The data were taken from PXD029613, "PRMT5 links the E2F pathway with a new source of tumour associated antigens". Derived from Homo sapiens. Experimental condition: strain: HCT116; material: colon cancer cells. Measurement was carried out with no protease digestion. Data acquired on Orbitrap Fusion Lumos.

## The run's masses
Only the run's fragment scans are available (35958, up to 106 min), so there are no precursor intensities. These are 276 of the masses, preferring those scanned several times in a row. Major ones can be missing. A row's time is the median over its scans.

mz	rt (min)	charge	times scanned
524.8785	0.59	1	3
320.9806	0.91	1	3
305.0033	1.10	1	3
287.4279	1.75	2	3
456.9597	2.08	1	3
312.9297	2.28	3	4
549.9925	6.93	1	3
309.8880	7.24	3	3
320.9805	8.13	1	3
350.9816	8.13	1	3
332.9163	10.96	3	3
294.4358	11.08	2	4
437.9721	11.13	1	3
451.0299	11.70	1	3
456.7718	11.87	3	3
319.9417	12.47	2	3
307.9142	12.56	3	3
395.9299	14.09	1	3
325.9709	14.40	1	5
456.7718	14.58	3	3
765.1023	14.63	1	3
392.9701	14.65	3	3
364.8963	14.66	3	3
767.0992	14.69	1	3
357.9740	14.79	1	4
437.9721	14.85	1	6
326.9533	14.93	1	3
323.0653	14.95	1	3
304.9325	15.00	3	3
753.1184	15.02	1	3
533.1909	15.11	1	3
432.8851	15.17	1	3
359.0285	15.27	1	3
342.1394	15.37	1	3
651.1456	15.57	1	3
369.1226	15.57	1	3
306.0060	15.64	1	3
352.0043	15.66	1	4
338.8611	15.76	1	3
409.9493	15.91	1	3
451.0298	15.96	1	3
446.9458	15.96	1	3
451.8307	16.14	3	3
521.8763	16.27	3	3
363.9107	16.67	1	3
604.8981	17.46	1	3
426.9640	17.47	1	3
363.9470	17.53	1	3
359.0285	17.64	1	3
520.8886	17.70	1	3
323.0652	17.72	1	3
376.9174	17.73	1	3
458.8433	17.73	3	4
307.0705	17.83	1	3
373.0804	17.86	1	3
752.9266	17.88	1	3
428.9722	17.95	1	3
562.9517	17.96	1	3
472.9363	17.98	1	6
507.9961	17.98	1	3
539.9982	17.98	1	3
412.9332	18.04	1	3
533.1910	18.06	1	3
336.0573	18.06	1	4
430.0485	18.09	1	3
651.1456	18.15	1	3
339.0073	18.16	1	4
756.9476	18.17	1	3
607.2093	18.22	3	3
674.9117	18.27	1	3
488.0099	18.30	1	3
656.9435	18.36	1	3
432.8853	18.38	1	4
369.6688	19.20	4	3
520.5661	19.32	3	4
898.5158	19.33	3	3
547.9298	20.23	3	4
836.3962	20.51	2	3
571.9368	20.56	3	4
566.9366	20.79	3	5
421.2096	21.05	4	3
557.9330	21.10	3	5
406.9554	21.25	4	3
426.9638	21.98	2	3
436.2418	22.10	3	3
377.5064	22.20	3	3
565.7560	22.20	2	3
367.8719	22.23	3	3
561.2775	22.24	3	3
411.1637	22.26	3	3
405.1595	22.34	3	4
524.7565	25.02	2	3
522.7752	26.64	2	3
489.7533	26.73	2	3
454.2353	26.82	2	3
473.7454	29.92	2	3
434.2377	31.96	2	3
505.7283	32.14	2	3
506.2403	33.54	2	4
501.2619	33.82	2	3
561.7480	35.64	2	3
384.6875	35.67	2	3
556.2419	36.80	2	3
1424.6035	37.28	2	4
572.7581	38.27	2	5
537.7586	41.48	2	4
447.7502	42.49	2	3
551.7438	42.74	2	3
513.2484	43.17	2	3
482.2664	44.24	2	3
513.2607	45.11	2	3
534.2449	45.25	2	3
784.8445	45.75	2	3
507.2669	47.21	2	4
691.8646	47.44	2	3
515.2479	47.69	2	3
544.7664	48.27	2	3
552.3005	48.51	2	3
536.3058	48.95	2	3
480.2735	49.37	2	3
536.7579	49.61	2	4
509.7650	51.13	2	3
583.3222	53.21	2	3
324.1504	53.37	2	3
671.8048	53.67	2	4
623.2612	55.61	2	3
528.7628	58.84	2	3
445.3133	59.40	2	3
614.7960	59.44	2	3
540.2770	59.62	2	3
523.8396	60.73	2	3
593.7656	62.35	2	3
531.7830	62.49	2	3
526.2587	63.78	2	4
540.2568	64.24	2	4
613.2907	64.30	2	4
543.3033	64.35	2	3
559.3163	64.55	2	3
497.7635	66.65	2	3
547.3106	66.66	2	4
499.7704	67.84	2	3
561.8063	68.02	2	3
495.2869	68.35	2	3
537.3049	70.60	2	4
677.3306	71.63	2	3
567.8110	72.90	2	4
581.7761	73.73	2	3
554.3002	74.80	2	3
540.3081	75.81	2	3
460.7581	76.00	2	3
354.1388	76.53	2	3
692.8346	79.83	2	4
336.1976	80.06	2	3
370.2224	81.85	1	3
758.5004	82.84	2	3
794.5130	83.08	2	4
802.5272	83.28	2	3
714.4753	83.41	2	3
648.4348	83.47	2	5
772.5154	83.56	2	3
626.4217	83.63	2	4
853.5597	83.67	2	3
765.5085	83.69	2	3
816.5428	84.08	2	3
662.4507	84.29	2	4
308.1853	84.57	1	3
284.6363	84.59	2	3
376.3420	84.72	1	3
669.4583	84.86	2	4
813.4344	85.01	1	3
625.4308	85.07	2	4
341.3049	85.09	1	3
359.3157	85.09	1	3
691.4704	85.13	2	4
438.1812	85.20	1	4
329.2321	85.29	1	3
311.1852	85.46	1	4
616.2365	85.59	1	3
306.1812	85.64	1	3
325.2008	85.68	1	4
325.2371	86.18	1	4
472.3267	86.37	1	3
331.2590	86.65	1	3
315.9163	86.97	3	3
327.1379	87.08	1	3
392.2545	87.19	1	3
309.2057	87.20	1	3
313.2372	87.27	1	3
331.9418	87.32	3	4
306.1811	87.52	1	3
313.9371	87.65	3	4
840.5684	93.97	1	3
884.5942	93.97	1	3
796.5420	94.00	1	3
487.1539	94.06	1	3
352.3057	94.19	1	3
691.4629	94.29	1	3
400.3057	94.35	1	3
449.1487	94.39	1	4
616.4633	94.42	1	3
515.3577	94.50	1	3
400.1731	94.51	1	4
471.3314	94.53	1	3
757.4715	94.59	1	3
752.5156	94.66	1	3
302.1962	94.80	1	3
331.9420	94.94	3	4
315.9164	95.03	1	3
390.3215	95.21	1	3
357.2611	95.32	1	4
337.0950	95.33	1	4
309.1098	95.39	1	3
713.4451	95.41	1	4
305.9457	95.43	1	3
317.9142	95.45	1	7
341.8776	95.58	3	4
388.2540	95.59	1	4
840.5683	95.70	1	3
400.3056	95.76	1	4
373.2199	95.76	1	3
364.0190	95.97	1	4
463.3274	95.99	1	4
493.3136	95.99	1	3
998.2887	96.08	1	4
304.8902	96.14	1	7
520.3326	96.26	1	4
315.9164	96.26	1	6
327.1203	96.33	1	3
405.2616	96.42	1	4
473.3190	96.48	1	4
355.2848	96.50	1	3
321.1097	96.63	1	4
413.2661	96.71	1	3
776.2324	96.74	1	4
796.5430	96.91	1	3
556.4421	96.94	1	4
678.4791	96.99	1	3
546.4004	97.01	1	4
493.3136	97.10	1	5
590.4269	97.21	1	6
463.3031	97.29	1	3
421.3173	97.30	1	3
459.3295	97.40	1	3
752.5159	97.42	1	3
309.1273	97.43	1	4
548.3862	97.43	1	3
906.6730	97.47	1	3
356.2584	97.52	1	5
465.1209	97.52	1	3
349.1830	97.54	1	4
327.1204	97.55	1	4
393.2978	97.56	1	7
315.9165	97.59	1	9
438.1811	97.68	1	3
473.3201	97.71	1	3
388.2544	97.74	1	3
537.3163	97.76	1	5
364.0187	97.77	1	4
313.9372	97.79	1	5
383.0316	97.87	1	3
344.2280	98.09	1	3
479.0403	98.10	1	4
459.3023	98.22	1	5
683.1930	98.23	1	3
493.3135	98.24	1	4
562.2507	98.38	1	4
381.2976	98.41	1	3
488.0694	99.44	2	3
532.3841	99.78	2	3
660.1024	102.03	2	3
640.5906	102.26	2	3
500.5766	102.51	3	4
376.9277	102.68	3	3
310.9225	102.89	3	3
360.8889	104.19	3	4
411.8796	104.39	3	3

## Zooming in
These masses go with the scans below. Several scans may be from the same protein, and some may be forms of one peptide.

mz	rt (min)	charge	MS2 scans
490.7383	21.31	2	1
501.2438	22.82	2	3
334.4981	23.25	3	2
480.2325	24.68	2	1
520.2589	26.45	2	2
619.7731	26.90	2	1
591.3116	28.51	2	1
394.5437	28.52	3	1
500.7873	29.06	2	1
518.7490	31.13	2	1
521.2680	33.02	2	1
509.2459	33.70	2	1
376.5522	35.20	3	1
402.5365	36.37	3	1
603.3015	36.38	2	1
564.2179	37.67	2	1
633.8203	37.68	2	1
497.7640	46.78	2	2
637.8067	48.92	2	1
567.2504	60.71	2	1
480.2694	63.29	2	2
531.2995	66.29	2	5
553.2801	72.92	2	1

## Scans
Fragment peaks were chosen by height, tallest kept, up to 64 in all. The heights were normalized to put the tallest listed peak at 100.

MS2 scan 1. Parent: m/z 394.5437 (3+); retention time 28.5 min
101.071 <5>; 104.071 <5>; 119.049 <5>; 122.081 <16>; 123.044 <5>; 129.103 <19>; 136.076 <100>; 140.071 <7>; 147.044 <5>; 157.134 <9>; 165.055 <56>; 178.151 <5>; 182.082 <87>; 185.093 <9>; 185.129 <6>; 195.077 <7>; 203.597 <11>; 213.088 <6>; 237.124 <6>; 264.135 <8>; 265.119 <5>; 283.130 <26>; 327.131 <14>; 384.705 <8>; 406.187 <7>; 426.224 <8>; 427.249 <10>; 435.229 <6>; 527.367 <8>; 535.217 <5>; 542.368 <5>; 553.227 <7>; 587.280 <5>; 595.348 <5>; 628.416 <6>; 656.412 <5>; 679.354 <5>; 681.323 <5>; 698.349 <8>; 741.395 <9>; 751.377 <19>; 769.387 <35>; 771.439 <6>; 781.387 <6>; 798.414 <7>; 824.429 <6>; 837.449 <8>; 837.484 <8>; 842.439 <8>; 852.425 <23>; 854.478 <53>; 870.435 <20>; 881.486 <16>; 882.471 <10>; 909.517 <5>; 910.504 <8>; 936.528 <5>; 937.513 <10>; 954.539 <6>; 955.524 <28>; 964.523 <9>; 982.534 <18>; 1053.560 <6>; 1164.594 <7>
Possible identities:
  QTDNKKAITY	0.99
From: Tetratricopeptide repeat protein 19, mitochondrial (TTC19, Q6DKK2)
Interpreted peaks: 182.082 [y1], 283.130 [y2], 595.348 [y5], 837.484 [y7], 1053.560 [y9], 587.280 [b5], 265.119 [y2-H2O], 213.088 [b2-NH3], 327.131 [b3-H2O], 698.349 [b6-NH3], 769.387 [b7-NH3], 384.705 [b7-H2O^2], 881.486 [b8-H2O], 882.471 [b8-NH3], 982.534 [b9-H2O], 101.071 [a1], 157.134 [int. AI-CO], 185.129 [int. AI], 136.076 [Imm-Y]

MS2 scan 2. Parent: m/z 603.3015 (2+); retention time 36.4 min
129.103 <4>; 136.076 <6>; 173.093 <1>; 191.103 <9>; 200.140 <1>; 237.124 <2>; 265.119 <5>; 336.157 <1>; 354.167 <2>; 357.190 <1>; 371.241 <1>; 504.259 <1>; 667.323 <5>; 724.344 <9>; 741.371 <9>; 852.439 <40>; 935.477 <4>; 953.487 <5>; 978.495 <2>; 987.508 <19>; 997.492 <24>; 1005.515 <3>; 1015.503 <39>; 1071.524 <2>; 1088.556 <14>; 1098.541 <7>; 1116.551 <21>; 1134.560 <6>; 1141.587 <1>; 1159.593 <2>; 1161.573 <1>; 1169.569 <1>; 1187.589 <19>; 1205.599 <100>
Possible identities:
  AERFYGKYTA	0.99
From: Pre-mRNA-splicing factor SYF2 (SYF2, O95926)
Interpreted peaks: 191.103 [y2], 354.167 [y3], 1005.515 [y8], 1134.560 [y9], 357.190 [b3], 504.259 [b4], 667.323 [b5], 724.344 [b6], 852.439 [b7], 1015.503 [b8], 1116.551 [b9], 336.157 [y3-H2O], 987.508 [y8-H2O], 997.492 [b8-H2O], 1098.541 [b9-H2O], 173.093 [a2], 1088.556 [a9], 1205.599 [parent], 237.124 [int. YT-CO], 265.119 [int. YT], 136.076 [Imm-Y]

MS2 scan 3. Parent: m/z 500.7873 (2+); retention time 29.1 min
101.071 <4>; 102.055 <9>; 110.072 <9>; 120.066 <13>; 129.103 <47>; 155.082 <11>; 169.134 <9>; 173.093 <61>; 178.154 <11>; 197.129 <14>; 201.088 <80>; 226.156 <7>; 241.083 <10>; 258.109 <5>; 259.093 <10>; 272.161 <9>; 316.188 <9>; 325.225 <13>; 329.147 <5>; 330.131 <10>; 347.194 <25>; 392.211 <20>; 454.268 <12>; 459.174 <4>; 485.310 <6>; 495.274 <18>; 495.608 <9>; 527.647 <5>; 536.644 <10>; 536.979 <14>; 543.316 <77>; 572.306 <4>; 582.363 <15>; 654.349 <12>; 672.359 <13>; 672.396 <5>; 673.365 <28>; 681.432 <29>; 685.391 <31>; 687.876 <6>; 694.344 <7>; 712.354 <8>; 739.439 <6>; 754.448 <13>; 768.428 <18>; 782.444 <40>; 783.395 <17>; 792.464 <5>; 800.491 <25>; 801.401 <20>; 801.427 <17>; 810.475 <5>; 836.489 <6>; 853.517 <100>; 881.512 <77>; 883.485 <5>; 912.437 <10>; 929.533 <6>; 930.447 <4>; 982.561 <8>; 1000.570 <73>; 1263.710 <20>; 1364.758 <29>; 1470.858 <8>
Possible identities:
  AEKKDLPVT	0.99
From: Phosphofurin acidic cluster sorting protein 2 (PACS2, Q86VP3)
Interpreted peaks: 120.066 [y1], 316.188 [y3], 672.396 [y6], 800.491 [y7], 929.533 [y8], 201.088 [b2], 572.306 [b5], 685.391 [b6], 782.444 [b7], 881.512 [b8], 102.055 [y1-H2O], 173.093 [a2], 754.448 [a7], 853.517 [a8], 1000.570 [parent], 454.268 [int. KDLP], 485.310 [int. KKDL]

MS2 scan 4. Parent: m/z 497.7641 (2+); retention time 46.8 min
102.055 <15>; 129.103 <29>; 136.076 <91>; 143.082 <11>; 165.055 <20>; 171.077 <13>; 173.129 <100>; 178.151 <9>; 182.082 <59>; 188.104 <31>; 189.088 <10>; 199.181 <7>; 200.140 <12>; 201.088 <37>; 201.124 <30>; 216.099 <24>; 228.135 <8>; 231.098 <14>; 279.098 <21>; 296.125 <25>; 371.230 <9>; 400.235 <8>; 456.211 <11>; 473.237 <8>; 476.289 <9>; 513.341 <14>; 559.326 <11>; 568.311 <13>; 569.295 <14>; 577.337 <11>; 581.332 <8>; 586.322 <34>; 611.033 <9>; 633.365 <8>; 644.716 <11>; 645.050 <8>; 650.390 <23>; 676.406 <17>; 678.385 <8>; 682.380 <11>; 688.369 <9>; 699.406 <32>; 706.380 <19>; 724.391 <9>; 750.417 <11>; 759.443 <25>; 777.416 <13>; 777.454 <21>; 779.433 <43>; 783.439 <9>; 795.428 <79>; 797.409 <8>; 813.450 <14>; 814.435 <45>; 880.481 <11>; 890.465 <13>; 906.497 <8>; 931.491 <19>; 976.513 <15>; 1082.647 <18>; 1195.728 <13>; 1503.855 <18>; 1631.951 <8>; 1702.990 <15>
Possible identities:
  NTEKILNY	0.99
From: Small integral membrane protein 26 (SMIM26, A0A096LP01)
Interpreted peaks: 182.082 [y1], 296.125 [y2], 650.390 [y5], 779.433 [y6], 880.481 [y7], 216.099 [b2], 473.237 [b4], 586.322 [b5], 699.406 [b6], 813.450 [b7], 279.098 [y2-NH3], 633.365 [y5-NH3], 456.211 [b4-NH3], 568.311 [b5-H2O], 569.295 [b5-NH3], 682.380 [b6-NH3], 188.104 [a2], 200.140 [int. LN-CO], 228.135 [int. LN], 231.098 [int. TE], 371.230 [int. EKI], 102.055 [Imm-E], 136.076 [Imm-Y]

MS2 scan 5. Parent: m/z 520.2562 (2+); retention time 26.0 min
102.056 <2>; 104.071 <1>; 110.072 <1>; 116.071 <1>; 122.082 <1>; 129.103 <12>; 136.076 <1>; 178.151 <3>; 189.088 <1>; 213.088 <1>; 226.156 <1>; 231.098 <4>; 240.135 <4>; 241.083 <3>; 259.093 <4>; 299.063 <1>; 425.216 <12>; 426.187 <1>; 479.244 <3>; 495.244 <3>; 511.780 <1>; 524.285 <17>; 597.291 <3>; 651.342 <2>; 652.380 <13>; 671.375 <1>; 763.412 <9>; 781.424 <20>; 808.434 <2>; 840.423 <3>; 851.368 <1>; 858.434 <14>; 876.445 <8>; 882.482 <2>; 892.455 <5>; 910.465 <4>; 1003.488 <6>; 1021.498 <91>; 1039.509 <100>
Possible identities:
  EEEKVSRY	0.99
From: Arf-GAP with Rho-GAP domain, ANK repeat and PH domain-containing protein 1 (ARAP1, Q96P48)
Interpreted peaks: 425.216 [y3], 524.285 [y4], 652.380 [y5], 781.424 [y6], 910.465 [y7], 259.093 [b2], 858.434 [b7], 763.412 [y6-H2O], 892.455 [y7-H2O], 241.083 [b2-H2O], 597.291 [b5-H2O], 840.423 [b7-H2O], 102.056 [a1], 231.098 [a2], 1039.509 [parent], 136.076 [Imm-Y]

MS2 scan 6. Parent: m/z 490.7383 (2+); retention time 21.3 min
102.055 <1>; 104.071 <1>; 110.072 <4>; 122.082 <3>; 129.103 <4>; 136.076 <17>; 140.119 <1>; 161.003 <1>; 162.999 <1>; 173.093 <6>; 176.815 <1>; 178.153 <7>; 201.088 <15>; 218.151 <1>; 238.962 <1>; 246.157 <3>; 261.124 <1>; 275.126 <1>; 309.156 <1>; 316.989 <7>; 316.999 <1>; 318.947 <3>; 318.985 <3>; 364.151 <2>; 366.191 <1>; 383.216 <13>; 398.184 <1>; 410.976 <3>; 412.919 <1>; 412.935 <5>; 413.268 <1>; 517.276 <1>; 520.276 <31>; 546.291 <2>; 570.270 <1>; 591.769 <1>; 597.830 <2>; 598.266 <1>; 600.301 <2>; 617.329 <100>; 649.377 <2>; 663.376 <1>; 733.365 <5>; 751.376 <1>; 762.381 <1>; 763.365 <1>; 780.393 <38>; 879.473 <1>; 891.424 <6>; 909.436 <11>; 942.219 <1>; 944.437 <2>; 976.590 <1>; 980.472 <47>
Possible identities:
  AEYPHHRA	0.99
From: Protein Jade-3 (JADE3, Q92613)
Interpreted peaks: 246.157 [y2], 383.216 [y3], 520.276 [y4], 617.329 [y5], 780.393 [y6], 909.436 [y7], 201.088 [b2], 364.151 [b3], 598.266 [b5], 891.424 [b7], 366.191 [y3-NH3], 600.301 [y5-NH3], 763.365 [y6-NH3], 173.093 [a2], 570.270 [a5], 980.472 [parent], 261.124 [int. YP], 275.126 [int. HH], 398.184 [int. YPH], 102.055 [Imm-E], 110.072 [Imm-H], 136.076 [Imm-Y]

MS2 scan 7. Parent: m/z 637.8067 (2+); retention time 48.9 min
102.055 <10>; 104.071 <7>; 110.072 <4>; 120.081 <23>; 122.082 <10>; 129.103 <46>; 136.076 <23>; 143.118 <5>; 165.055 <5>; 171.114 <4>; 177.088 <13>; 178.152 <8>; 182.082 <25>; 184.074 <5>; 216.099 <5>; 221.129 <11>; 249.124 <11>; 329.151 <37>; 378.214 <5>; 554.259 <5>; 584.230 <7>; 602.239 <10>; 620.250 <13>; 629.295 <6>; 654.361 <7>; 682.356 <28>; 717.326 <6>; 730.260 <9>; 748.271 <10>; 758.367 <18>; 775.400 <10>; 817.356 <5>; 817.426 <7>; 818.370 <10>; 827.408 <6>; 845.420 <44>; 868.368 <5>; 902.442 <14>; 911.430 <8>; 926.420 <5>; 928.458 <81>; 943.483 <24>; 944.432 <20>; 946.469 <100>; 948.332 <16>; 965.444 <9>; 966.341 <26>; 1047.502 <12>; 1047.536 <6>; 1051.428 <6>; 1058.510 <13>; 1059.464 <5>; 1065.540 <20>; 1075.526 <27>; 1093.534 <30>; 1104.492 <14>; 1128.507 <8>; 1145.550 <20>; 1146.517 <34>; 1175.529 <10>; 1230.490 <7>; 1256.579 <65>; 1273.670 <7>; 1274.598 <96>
Possible identities:
  KSELSHYTFY	0.99
From: Membrane progestin receptor beta (PAQR8, Q8TEZ7)
Interpreted peaks: 182.082 [y1], 329.151 [y2], 817.356 [y6], 1146.517 [y9], 682.356 [b6], 845.420 [b7], 946.469 [b8], 1093.534 [b9], 1128.507 [y9-H2O], 827.408 [b7-H2O], 928.458 [b8-H2O], 1075.526 [b9-H2O], 654.361 [a6], 817.426 [a7], 1065.540 [a9], 629.295 [parent-NH3^2], 221.129 [int. TF-CO], 249.124 [int. TF], 102.055 [Imm-E], 110.072 [Imm-H], 120.081 [Imm-F], 136.076 [Imm-Y]

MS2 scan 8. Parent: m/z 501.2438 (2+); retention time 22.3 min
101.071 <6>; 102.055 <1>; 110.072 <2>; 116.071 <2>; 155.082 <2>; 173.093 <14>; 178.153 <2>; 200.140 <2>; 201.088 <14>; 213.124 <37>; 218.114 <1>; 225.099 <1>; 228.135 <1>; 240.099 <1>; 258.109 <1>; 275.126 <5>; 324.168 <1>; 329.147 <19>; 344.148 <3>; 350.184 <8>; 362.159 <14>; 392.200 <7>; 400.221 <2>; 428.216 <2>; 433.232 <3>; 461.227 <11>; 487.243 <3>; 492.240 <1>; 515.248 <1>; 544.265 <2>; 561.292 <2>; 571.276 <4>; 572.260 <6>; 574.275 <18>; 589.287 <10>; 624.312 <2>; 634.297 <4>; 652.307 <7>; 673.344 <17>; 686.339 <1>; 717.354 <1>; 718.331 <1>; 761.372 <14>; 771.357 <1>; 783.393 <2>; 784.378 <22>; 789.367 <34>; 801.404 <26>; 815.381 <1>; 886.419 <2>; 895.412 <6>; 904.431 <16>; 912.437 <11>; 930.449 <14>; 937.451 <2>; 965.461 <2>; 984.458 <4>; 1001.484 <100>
Possible identities:
  AEQVSHHPP	0.99
From: Oxysterol-binding protein-related protein 9 (OSBPL9, Q96SU4) (or a close relative)
Interpreted peaks: 116.071 [y1], 213.124 [y2], 350.184 [y3], 487.243 [y4], 574.275 [y5], 673.344 [y6], 801.404 [y7], 930.449 [y8], 201.088 [b2], 329.147 [b3], 428.216 [b4], 515.248 [b5], 652.307 [b6], 789.367 [b7], 886.419 [b8], 783.393 [y7-H2O], 784.378 [y7-NH3], 392.200 [y7-H2O^2], 912.437 [y8-H2O], 634.297 [b6-H2O], 771.357 [b7-H2O], 173.093 [a2], 400.221 [a4], 624.312 [a6], 761.372 [a7], 492.240 [parent-H2O^2], 1001.484 [parent], 200.140 [int. QV-CO], 225.099 [int. SH], 228.135 [int. QV], 240.099 [int. EQ-H2O], 258.109 [int. EQ], 275.126 [int. HH], 324.168 [int. VSH], 344.148 [int. SHH-H2O], 362.159 [int. SHH], 461.227 [int. VSHH], 101.071 [Imm-Q], 102.055 [Imm-E], 110.072 [Imm-H]

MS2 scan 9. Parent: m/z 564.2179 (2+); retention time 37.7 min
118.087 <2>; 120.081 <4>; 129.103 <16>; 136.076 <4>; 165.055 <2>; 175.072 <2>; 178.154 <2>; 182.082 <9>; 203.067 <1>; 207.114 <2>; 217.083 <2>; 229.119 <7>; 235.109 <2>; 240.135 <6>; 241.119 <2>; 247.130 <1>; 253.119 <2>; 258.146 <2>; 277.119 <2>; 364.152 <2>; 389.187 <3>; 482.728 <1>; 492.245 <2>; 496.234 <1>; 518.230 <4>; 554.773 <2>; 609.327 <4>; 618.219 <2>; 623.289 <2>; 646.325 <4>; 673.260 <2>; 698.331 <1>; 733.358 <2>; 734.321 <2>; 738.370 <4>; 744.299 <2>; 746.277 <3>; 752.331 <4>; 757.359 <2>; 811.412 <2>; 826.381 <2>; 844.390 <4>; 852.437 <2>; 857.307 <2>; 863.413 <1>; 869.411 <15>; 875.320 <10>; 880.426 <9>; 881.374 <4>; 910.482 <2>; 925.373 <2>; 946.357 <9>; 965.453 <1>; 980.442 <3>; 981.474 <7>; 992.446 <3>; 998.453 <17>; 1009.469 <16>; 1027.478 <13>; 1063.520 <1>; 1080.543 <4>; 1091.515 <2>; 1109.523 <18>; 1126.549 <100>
Possible identities:
  DSDYHQEAY	0.90
From: Max-like protein X (MLX, Q9UH92)
Interpreted peaks: 182.082 [y1], 253.119 [y2], 925.373 [y7], 203.067 [b2], 618.219 [b5], 746.277 [b6], 875.320 [b7], 946.357 [b8], 235.109 [y2-H2O], 364.152 [y3-H2O], 857.307 [b7-H2O], 175.072 [a2], 136.076 [Imm-Y]
Likely also present: KEMEKSFEV/2 at m/z 563.78, with 118.087 [y1], 247.130 [y2], 258.146 [b2], 389.187 [b3], 518.230 [b4], 609.327 [y5], 646.325 [b5], 733.358 [b6], 738.370 [y6], 869.411 [y7], 880.426 [b7], 998.453 [y8], 1009.469 [b8]

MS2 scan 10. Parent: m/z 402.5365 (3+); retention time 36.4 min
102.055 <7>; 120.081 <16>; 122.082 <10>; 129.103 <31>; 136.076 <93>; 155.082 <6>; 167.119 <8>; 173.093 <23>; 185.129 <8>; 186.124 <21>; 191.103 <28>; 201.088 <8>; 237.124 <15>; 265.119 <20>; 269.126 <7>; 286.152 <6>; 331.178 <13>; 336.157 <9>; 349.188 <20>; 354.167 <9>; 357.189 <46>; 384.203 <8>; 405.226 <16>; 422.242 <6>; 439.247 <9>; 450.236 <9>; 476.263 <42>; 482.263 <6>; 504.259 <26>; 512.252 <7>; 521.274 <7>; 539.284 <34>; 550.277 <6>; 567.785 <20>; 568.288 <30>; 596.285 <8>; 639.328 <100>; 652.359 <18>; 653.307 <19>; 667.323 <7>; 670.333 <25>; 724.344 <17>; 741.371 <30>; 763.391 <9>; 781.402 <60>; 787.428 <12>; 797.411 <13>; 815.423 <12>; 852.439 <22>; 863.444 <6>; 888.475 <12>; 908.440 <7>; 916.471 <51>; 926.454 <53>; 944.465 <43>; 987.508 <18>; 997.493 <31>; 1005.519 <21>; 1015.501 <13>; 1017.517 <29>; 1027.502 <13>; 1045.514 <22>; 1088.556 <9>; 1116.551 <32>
Same neutral mass as scan 2, in a different charge state and at about the same time. The peaks in common include that scan's b5, b6, b7, b8, b9, y2, y3 and y8.
Possible identities:
  AERFYGKYTA	0.99
From: Pre-mRNA-splicing factor SYF2 (SYF2, O95926)
Interpreted peaks: 191.103 [y2], 354.167 [y3], 482.263 [y4], 539.284 [y5], 1005.519 [y8], 567.785 [y9^2], 201.088 [b2], 357.189 [b3], 504.259 [b4], 667.323 [b5], 724.344 [b6], 852.439 [b7], 1015.501 [b8], 1116.551 [b9], 336.157 [y3-H2O], 521.274 [y5-H2O], 987.508 [y8-H2O], 997.493 [b8-H2O], 173.093 [a2], 476.263 [a4], 639.328 [a5], 1088.556 [a9], 349.188 [int. YGK], 450.236 [int. GKYT], 512.252 [int. YGKY], 596.285 [int. ERFY], 102.055 [Imm-E], 120.081 [Imm-F], 136.076 [Imm-Y]

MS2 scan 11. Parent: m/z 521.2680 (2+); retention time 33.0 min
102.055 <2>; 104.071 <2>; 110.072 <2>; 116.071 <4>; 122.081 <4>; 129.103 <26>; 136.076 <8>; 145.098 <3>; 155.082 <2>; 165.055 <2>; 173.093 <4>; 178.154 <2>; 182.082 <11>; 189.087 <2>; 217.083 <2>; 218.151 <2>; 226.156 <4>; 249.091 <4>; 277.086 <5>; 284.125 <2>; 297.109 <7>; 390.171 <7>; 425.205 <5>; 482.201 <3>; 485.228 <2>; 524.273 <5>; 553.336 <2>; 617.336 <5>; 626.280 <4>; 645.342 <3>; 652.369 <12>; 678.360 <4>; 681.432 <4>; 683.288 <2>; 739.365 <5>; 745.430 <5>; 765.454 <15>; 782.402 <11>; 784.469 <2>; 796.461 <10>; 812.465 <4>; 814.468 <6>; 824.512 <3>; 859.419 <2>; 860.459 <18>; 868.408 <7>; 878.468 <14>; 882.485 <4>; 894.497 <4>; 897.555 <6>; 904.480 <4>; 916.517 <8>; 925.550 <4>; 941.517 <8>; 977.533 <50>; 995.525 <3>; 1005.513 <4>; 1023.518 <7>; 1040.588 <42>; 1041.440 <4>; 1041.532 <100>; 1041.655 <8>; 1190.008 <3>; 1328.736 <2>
Possible identities:
  M[Oxidation]EIKVKDY	0.99
From: StAR-related lipid transfer protein 7, mitochondrial (STARD7, Q9NQZ5)
Interpreted peaks: 182.082 [y1], 297.109 [y2], 425.205 [y3], 524.273 [y4], 652.369 [y5], 765.454 [y6], 894.497 [y7], 277.086 [b2], 390.171 [b3], 617.336 [b5], 745.430 [b6], 860.459 [b7], 553.336 [b5-CH4SO], 681.432 [b6-CH4SO], 796.461 [b7-CH4SO], 249.091 [a2], 1041.532 [parent], 102.055 [Imm-E], 136.076 [Imm-Y]

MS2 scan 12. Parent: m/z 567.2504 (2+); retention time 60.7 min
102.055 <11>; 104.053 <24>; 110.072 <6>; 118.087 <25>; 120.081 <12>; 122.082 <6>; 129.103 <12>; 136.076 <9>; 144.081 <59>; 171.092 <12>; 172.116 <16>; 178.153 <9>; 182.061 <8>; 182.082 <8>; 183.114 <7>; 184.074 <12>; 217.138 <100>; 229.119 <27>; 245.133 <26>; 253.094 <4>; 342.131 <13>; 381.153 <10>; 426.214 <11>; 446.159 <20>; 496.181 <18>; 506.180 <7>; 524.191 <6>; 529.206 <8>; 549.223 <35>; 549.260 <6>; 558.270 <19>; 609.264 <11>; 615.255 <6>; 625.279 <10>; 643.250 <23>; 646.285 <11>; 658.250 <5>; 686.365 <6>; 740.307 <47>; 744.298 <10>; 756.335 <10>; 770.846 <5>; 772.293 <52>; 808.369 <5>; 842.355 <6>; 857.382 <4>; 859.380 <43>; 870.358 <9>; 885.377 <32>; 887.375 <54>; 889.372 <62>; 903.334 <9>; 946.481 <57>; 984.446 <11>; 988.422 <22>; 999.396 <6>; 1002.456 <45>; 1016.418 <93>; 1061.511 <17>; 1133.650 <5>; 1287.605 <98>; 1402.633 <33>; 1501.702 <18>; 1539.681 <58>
Possible identities:
  MLNEHDFEV	0.99
From: Breast cancer type 1 susceptibility protein (BRCA1, P38398)
Interpreted peaks: 118.087 [y1], 646.285 [y5], 889.372 [y7], 1002.456 [y8], 245.133 [b2], 625.279 [b5], 740.307 [b6], 887.375 [b7], 1016.418 [b8], 229.119 [y2-H2O], 984.446 [y8-H2O], 999.396 [b8-NH3], 217.138 [a2], 859.380 [a7], 988.422 [a8], 381.153 [int. NEH], 496.181 [int. NEHD], 529.206 [int. EHDF], 102.055 [Imm-E], 104.053 [Imm-M], 110.072 [Imm-H], 120.081 [Imm-F]

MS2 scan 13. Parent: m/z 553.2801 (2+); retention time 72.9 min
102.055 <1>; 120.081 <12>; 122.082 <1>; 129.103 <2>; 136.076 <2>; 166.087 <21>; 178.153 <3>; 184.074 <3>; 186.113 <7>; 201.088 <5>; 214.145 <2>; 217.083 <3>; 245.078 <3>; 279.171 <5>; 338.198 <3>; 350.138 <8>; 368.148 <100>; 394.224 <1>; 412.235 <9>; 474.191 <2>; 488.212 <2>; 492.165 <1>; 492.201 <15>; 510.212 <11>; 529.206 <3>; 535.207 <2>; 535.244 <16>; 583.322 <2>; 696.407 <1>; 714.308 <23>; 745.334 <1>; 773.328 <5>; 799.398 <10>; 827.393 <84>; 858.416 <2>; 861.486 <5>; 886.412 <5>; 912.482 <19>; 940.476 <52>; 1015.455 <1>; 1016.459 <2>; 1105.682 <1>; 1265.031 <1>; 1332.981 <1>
Possible identities:
  DESRPELIF	0.99
From: Autophagy-related protein 2 homolog B (ATG2B, Q96BY7)
Interpreted peaks: 166.087 [y1], 279.171 [y2], 861.486 [y7], 245.078 [b2], 488.212 [b4], 714.308 [b6], 827.393 [b7], 940.476 [b8], 217.083 [a2], 799.398 [a7], 912.482 [a8], 102.055 [Imm-E], 120.081 [Imm-F]

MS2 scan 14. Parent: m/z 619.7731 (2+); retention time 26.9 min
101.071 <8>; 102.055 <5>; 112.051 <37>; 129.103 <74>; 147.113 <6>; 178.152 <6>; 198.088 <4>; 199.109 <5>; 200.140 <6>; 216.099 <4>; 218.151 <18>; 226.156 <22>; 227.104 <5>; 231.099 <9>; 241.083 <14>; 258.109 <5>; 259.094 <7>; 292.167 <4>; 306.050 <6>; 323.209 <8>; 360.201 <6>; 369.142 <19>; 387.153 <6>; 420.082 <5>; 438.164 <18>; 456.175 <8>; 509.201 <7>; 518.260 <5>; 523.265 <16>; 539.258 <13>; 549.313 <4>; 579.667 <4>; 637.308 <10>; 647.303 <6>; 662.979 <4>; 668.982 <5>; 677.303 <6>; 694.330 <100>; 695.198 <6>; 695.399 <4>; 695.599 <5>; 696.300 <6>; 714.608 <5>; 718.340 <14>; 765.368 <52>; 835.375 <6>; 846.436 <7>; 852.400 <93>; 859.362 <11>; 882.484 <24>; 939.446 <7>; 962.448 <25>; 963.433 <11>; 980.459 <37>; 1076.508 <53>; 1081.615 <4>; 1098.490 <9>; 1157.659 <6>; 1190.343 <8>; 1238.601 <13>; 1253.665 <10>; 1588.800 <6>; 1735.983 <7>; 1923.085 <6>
Possible identities:
  EEQSAGNYRNA	0.99
From: WD repeat-containing protein 19 (WDR19, Q8NEZ3)
Interpreted peaks: 360.201 [y3], 523.265 [y4], 637.308 [y5], 694.330 [y6], 765.368 [y7], 852.400 [y8], 980.459 [y9], 259.094 [b2], 387.153 [b3], 677.303 [y6-NH3], 835.375 [y8-NH3], 962.448 [y9-H2O], 963.433 [y9-NH3], 241.083 [b2-H2O], 369.142 [b3-H2O], 456.175 [b4-H2O], 102.055 [a1], 231.099 [a2], 198.088 [int. QS-H2O], 216.099 [int. QS], 258.109 [int. EQ], 101.071 [Imm-Q]

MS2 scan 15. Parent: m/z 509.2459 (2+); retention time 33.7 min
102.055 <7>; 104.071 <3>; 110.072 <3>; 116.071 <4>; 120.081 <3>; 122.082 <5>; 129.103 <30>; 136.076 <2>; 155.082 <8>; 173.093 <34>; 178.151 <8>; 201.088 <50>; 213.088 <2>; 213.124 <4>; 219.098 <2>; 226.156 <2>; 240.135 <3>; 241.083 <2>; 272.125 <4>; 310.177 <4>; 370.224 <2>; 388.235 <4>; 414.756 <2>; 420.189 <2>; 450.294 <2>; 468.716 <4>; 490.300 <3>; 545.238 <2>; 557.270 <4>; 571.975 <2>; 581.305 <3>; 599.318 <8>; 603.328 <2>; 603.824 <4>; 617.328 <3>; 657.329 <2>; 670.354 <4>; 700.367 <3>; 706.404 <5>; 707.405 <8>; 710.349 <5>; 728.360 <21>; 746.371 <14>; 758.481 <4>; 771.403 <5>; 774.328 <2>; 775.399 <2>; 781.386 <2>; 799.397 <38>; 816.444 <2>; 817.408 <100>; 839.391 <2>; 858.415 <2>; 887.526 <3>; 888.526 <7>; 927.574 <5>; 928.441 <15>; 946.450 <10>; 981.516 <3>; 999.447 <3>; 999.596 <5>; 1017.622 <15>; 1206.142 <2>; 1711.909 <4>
Possible identities:
  AEAERLEEA	0.99
From: ADP-ribosylation factor-like protein 4D (ARL4D, P49703)
Interpreted peaks: 219.098 [y2], 617.328 [y5], 746.371 [y6], 817.408 [y7], 946.450 [y8], 201.088 [b2], 272.125 [b3], 557.270 [b5], 670.354 [b6], 799.397 [b7], 928.441 [b8], 599.318 [y5-H2O], 728.360 [y6-H2O], 781.386 [b7-H2O], 173.093 [a2], 771.403 [a7], 102.055 [Imm-E]

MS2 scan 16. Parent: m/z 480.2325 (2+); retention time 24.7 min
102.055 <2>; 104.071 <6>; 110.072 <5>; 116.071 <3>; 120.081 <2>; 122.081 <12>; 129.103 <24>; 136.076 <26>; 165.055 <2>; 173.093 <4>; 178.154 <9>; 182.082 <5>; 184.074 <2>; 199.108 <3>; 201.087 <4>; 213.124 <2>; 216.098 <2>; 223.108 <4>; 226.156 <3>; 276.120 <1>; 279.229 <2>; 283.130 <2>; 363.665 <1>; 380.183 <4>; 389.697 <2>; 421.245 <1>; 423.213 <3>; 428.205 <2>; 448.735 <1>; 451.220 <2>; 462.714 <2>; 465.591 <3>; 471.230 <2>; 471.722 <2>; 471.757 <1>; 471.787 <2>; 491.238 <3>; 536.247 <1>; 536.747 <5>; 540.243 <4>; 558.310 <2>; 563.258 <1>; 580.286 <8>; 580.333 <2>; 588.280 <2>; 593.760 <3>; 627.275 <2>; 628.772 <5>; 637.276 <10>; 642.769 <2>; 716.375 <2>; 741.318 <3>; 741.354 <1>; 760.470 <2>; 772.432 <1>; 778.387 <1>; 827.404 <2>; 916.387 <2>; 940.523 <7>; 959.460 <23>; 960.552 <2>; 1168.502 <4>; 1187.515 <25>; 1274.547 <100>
Possible identities:
  NEKHAPTY	0.99
From: mRNA-decapping enzyme 1A (DCP1A, Q9NPI6)
Interpreted peaks: 182.082 [y1], 283.130 [y2], 380.183 [y3], 451.220 [y4], 588.280 [y5], 716.375 [y6], 423.213 [y7^2], 580.286 [b5], 778.387 [b7], 389.697 [b7^2], 827.404 [y7-H2O], 491.238 [b4-H2O], 563.258 [b5-NH3], 216.098 [a2], 471.230 [parent-H2O^2], 471.722 [parent-NH3^2], 959.460 [parent], 102.055 [Imm-E], 110.072 [Imm-H], 136.076 [Imm-Y]

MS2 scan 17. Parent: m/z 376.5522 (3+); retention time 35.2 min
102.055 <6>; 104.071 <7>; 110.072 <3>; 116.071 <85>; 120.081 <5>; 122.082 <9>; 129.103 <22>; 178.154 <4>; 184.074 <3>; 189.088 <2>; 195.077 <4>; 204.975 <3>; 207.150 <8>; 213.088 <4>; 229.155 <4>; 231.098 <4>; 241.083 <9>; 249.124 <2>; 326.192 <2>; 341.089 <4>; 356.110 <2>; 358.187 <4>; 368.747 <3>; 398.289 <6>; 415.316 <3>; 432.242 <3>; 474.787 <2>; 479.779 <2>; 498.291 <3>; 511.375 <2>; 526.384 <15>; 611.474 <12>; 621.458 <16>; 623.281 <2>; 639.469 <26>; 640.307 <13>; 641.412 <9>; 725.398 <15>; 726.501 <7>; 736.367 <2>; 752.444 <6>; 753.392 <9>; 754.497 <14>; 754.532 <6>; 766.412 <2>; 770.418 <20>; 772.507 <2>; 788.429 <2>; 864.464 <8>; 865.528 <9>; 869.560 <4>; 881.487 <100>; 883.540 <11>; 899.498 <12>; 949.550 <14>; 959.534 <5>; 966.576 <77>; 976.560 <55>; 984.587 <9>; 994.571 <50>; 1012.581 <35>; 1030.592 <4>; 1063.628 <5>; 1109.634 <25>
Possible identities:
  EEDKRLKLP	0.99
From: Pre-mRNA-splicing factor SYF2 (SYF2, O95926)
Interpreted peaks: 116.071 [y1], 229.155 [y2], 754.532 [y6], 869.560 [y7], 899.498 [b7], 1012.581 [b8], 241.083 [b2-H2O], 356.110 [b3-H2O], 640.307 [b5-H2O], 753.392 [b6-H2O], 881.487 [b7-H2O], 994.571 [b8-H2O], 102.055 [a1], 231.098 [a2], 984.587 [a8], 398.289 [int. KRL], 511.375 [int. RLKL], 526.384 [int. KRLK]

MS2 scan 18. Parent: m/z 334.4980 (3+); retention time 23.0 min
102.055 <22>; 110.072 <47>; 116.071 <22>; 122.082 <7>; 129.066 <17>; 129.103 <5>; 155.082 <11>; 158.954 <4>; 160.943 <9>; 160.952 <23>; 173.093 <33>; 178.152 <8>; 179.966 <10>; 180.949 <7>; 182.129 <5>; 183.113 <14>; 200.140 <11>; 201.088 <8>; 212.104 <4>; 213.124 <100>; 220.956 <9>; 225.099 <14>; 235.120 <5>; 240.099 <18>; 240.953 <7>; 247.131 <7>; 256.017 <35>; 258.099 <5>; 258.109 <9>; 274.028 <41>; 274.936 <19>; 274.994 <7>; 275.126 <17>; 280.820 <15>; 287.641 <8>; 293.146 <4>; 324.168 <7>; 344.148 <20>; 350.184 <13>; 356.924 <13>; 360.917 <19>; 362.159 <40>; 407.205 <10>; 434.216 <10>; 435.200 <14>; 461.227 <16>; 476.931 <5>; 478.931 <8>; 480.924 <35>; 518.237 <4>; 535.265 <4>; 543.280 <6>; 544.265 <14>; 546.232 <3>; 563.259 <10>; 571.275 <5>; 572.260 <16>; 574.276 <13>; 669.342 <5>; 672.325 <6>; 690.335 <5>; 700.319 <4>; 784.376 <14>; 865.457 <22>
The same neutral mass as scan 8, at another charge. Recurring here: scan 8's b2, y1, y2, y3 and y5.
Possible identities:
  AEQVSHHPP	0.99
From: Oxysterol-binding protein-related protein 9 (OSBPL9, Q96SU4) (or a close relative)
Interpreted peaks: 116.071 [y1], 213.124 [y2], 350.184 [y3], 574.276 [y5], 287.641 [y5^2], 201.088 [b2], 784.376 [y7-NH3], 435.200 [b8-NH3^2], 173.093 [a2], 324.168 [int. VSH], 344.148 [int. SHH-H2O], 362.159 [int. SHH], 461.227 [int. VSHH], 102.055 [Imm-E], 110.072 [Imm-H]

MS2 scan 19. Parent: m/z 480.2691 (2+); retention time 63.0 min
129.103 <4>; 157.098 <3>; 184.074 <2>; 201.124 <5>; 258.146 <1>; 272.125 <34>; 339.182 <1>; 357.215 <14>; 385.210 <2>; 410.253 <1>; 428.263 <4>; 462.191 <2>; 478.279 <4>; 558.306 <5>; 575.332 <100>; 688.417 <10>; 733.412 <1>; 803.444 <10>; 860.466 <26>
Possible identities:
  VGDIPGVRF	0.99
From: Small ribosomal subunit protein uS12 (RPS23, P62266)
Interpreted peaks: 478.279 [y4], 575.332 [y5], 688.417 [y6], 803.444 [y7], 860.466 [y8], 157.098 [b2], 272.125 [b3], 385.210 [b4], 558.306 [y5-NH3], 129.103 [a2], 357.215 [a4], 410.253 [int. PGVR]

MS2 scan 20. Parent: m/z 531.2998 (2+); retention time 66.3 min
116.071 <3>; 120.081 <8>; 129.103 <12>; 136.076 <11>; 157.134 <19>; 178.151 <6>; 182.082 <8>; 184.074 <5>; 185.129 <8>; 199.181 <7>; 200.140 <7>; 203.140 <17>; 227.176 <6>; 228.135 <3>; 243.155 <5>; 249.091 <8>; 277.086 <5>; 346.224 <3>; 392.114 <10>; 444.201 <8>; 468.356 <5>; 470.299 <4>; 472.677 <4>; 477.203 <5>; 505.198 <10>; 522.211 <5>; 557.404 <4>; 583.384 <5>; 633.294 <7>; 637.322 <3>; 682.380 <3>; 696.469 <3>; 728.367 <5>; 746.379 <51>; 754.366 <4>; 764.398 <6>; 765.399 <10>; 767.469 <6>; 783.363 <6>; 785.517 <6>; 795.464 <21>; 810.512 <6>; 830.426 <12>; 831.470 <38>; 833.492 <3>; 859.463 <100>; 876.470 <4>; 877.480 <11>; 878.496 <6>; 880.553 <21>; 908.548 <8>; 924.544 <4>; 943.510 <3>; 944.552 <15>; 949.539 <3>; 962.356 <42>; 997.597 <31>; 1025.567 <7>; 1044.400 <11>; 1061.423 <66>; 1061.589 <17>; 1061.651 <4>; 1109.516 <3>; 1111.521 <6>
Possible identities:
  M[Oxidation]EDIKILIA	0.99
From: Hypoxia-inducible factor 1-alpha (HIF1A, Q16665)
Interpreted peaks: 203.140 [y2], 557.404 [y5], 785.517 [y7], 277.086 [b2], 392.114 [b3], 505.198 [b4], 633.294 [b5], 746.379 [b6], 859.463 [b7], 185.129 [y2-H2O], 682.380 [b6-CH4SO], 728.367 [b6-H2O], 795.464 [b7-CH4SO], 908.548 [b8-CH4SO], 249.091 [a2], 477.203 [a4], 831.470 [a7], 1061.589 [parent], 468.356 [int. IKIL], 470.299 [int. DIKI]

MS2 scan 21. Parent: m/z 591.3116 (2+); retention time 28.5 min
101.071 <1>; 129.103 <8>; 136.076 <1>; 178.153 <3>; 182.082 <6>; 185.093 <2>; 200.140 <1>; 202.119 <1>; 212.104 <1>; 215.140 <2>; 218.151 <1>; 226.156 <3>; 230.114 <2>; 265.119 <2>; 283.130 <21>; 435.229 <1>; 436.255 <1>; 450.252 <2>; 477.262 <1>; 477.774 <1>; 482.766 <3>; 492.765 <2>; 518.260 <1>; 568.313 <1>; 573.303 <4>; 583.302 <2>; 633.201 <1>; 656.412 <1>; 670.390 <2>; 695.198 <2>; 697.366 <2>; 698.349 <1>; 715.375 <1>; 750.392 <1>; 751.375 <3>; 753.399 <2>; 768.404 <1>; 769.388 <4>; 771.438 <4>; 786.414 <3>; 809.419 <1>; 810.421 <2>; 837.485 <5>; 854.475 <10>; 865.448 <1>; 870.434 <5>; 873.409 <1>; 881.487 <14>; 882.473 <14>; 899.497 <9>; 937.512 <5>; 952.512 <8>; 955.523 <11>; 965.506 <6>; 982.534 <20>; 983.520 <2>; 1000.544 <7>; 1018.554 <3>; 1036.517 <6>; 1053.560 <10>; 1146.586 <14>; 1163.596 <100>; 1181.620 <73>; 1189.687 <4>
The same neutral mass as scan 1, in a different charge state and at about the same time. Shared peaks include that scan's y1, y2, y7 and y9.
Possible identities:
  QTDNKKAITY	0.99
From: Tetratricopeptide repeat protein 19, mitochondrial (TTC19, Q6DKK2)
Interpreted peaks: 182.082 [y1], 283.130 [y2], 837.485 [y7], 952.512 [y8], 1053.560 [y9], 230.114 [b2], 715.375 [b6], 786.414 [b7], 899.497 [b8], 450.252 [b8^2], 1000.544 [b9], 265.119 [y2-H2O], 212.104 [b2-H2O], 697.366 [b6-H2O], 698.349 [b6-NH3], 768.404 [b7-H2O], 769.388 [b7-NH3], 881.487 [b8-H2O], 882.473 [b8-NH3], 982.534 [b9-H2O], 983.520 [b9-NH3], 101.071 [a1], 202.119 [a2], 1181.620 [parent], 136.076 [Imm-Y]

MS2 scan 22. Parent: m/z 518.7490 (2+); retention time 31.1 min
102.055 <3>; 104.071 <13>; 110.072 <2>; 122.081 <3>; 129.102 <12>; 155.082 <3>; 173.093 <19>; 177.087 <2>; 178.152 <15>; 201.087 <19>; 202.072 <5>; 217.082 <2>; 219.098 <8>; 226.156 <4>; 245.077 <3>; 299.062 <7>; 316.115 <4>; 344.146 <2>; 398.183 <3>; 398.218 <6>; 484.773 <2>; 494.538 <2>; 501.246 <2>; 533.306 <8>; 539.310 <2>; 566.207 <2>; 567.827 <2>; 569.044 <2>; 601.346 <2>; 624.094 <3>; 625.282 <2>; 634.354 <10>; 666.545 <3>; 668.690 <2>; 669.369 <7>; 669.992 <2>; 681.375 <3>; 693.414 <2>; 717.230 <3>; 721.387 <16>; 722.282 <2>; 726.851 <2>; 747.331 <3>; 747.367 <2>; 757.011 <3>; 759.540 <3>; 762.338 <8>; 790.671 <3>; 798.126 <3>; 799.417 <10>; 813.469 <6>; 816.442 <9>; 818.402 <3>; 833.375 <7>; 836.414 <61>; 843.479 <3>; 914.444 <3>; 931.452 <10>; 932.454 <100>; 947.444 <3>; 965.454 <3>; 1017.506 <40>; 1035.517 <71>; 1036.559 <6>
Possible identities:
  AEDSTSRLSA	0.99
From: F-box DNA helicase 1 (FBH1, Q8NFZ0)
Interpreted peaks: 177.087 [y2], 533.306 [y5], 634.354 [y6], 721.387 [y7], 836.414 [y8], 965.454 [y9], 201.087 [b2], 316.115 [b3], 747.331 [b7], 947.444 [b9], 818.402 [y8-H2O], 173.093 [a2], 102.055 [Imm-E]

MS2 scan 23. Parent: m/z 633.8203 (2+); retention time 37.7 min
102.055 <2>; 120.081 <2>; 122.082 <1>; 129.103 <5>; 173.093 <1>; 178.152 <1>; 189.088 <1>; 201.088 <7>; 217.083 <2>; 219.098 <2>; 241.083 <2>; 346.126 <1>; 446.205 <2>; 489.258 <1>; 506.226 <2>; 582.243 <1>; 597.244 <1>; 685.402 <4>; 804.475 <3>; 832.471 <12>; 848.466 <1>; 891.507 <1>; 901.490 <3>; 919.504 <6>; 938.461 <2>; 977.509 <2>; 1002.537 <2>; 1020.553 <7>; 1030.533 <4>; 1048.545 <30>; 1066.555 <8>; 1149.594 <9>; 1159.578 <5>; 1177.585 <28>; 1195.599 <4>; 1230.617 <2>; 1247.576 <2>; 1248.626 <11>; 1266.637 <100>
Possible identities:
  AEKRSLFSEEA	0.99
From: Steroid receptor RNA activator 1 (SRA1, Q9HD15)
Interpreted peaks: 219.098 [y2], 582.243 [y5], 938.461 [y8], 1066.555 [y9], 1195.599 [y10], 201.088 [b2], 685.402 [b6], 832.471 [b7], 919.504 [b8], 1048.545 [b9], 1177.585 [b10], 901.490 [b8-H2O], 1030.533 [b9-H2O], 1159.578 [b10-H2O], 173.093 [a2], 804.475 [a7], 891.507 [a8], 1020.553 [a9], 1149.594 [a10], 1266.637 [parent], 189.088 [int. SE-CO], 217.083 [int. SE], 346.126 [int. SEE], 102.055 [Imm-E], 120.081 [Imm-F]

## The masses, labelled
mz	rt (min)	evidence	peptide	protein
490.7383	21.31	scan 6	AEYPHHRA	JADE3
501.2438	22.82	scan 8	AEQVSHHPP	OSBPL9 (or a close relative)
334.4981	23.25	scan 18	AEQVSHHPP	OSBPL9 (or a close relative)
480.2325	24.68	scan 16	NEKHAPTY	DCP1A
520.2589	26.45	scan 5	EEEKVSRY	ARAP1
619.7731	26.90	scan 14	EEQSAGNYRNA	WDR19
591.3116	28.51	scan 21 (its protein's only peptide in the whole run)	QTDNKKAITY	TTC19 (rests on one peptide)
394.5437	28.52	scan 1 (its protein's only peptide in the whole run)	QTDNKKAITY	TTC19 (rests on one peptide)
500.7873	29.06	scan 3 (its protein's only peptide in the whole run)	AEKKDLPVT	PACS2 (rests on one peptide)
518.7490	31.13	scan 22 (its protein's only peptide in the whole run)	AEDSTSRLSA	FBH1 (rests on one peptide)
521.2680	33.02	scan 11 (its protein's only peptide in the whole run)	M[Oxidation]EIKVKDY	STARD7 (rests on one peptide)
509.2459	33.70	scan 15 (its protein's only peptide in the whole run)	AEAERLEEA	ARL4D (rests on one peptide)
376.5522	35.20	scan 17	EEDKRLKLP	SYF2
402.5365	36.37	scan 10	AERFYGKYTA	SYF2
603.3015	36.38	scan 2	AERFYGKYTA	SYF2
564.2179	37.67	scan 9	DSDYHQEAY	MLX
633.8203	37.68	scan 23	AEKRSLFSEEA	SRA1
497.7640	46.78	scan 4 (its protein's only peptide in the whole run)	NTEKILNY	SMIM26 (rests on one peptide)
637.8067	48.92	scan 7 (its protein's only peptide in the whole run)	KSELSHYTFY	PAQR8 (rests on one peptide)
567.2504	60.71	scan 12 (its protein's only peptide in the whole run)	MLNEHDFEV	BRCA1 (rests on one peptide)
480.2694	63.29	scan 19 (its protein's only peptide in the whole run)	VGDIPGVRF	RPS23 (rests on one peptide)
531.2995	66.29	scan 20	M[Oxidation]EDIKILIA	HIF1A
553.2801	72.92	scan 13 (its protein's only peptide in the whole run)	DESRPELIF	ATG2B (rests on one peptide)

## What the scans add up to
- Scans 2, 10 and 17: 2 peptides of Pre-mRNA-splicing factor SYF2 (SYF2, O95926). These scans cover residues 57-65 and 222-231 of its 243 residues.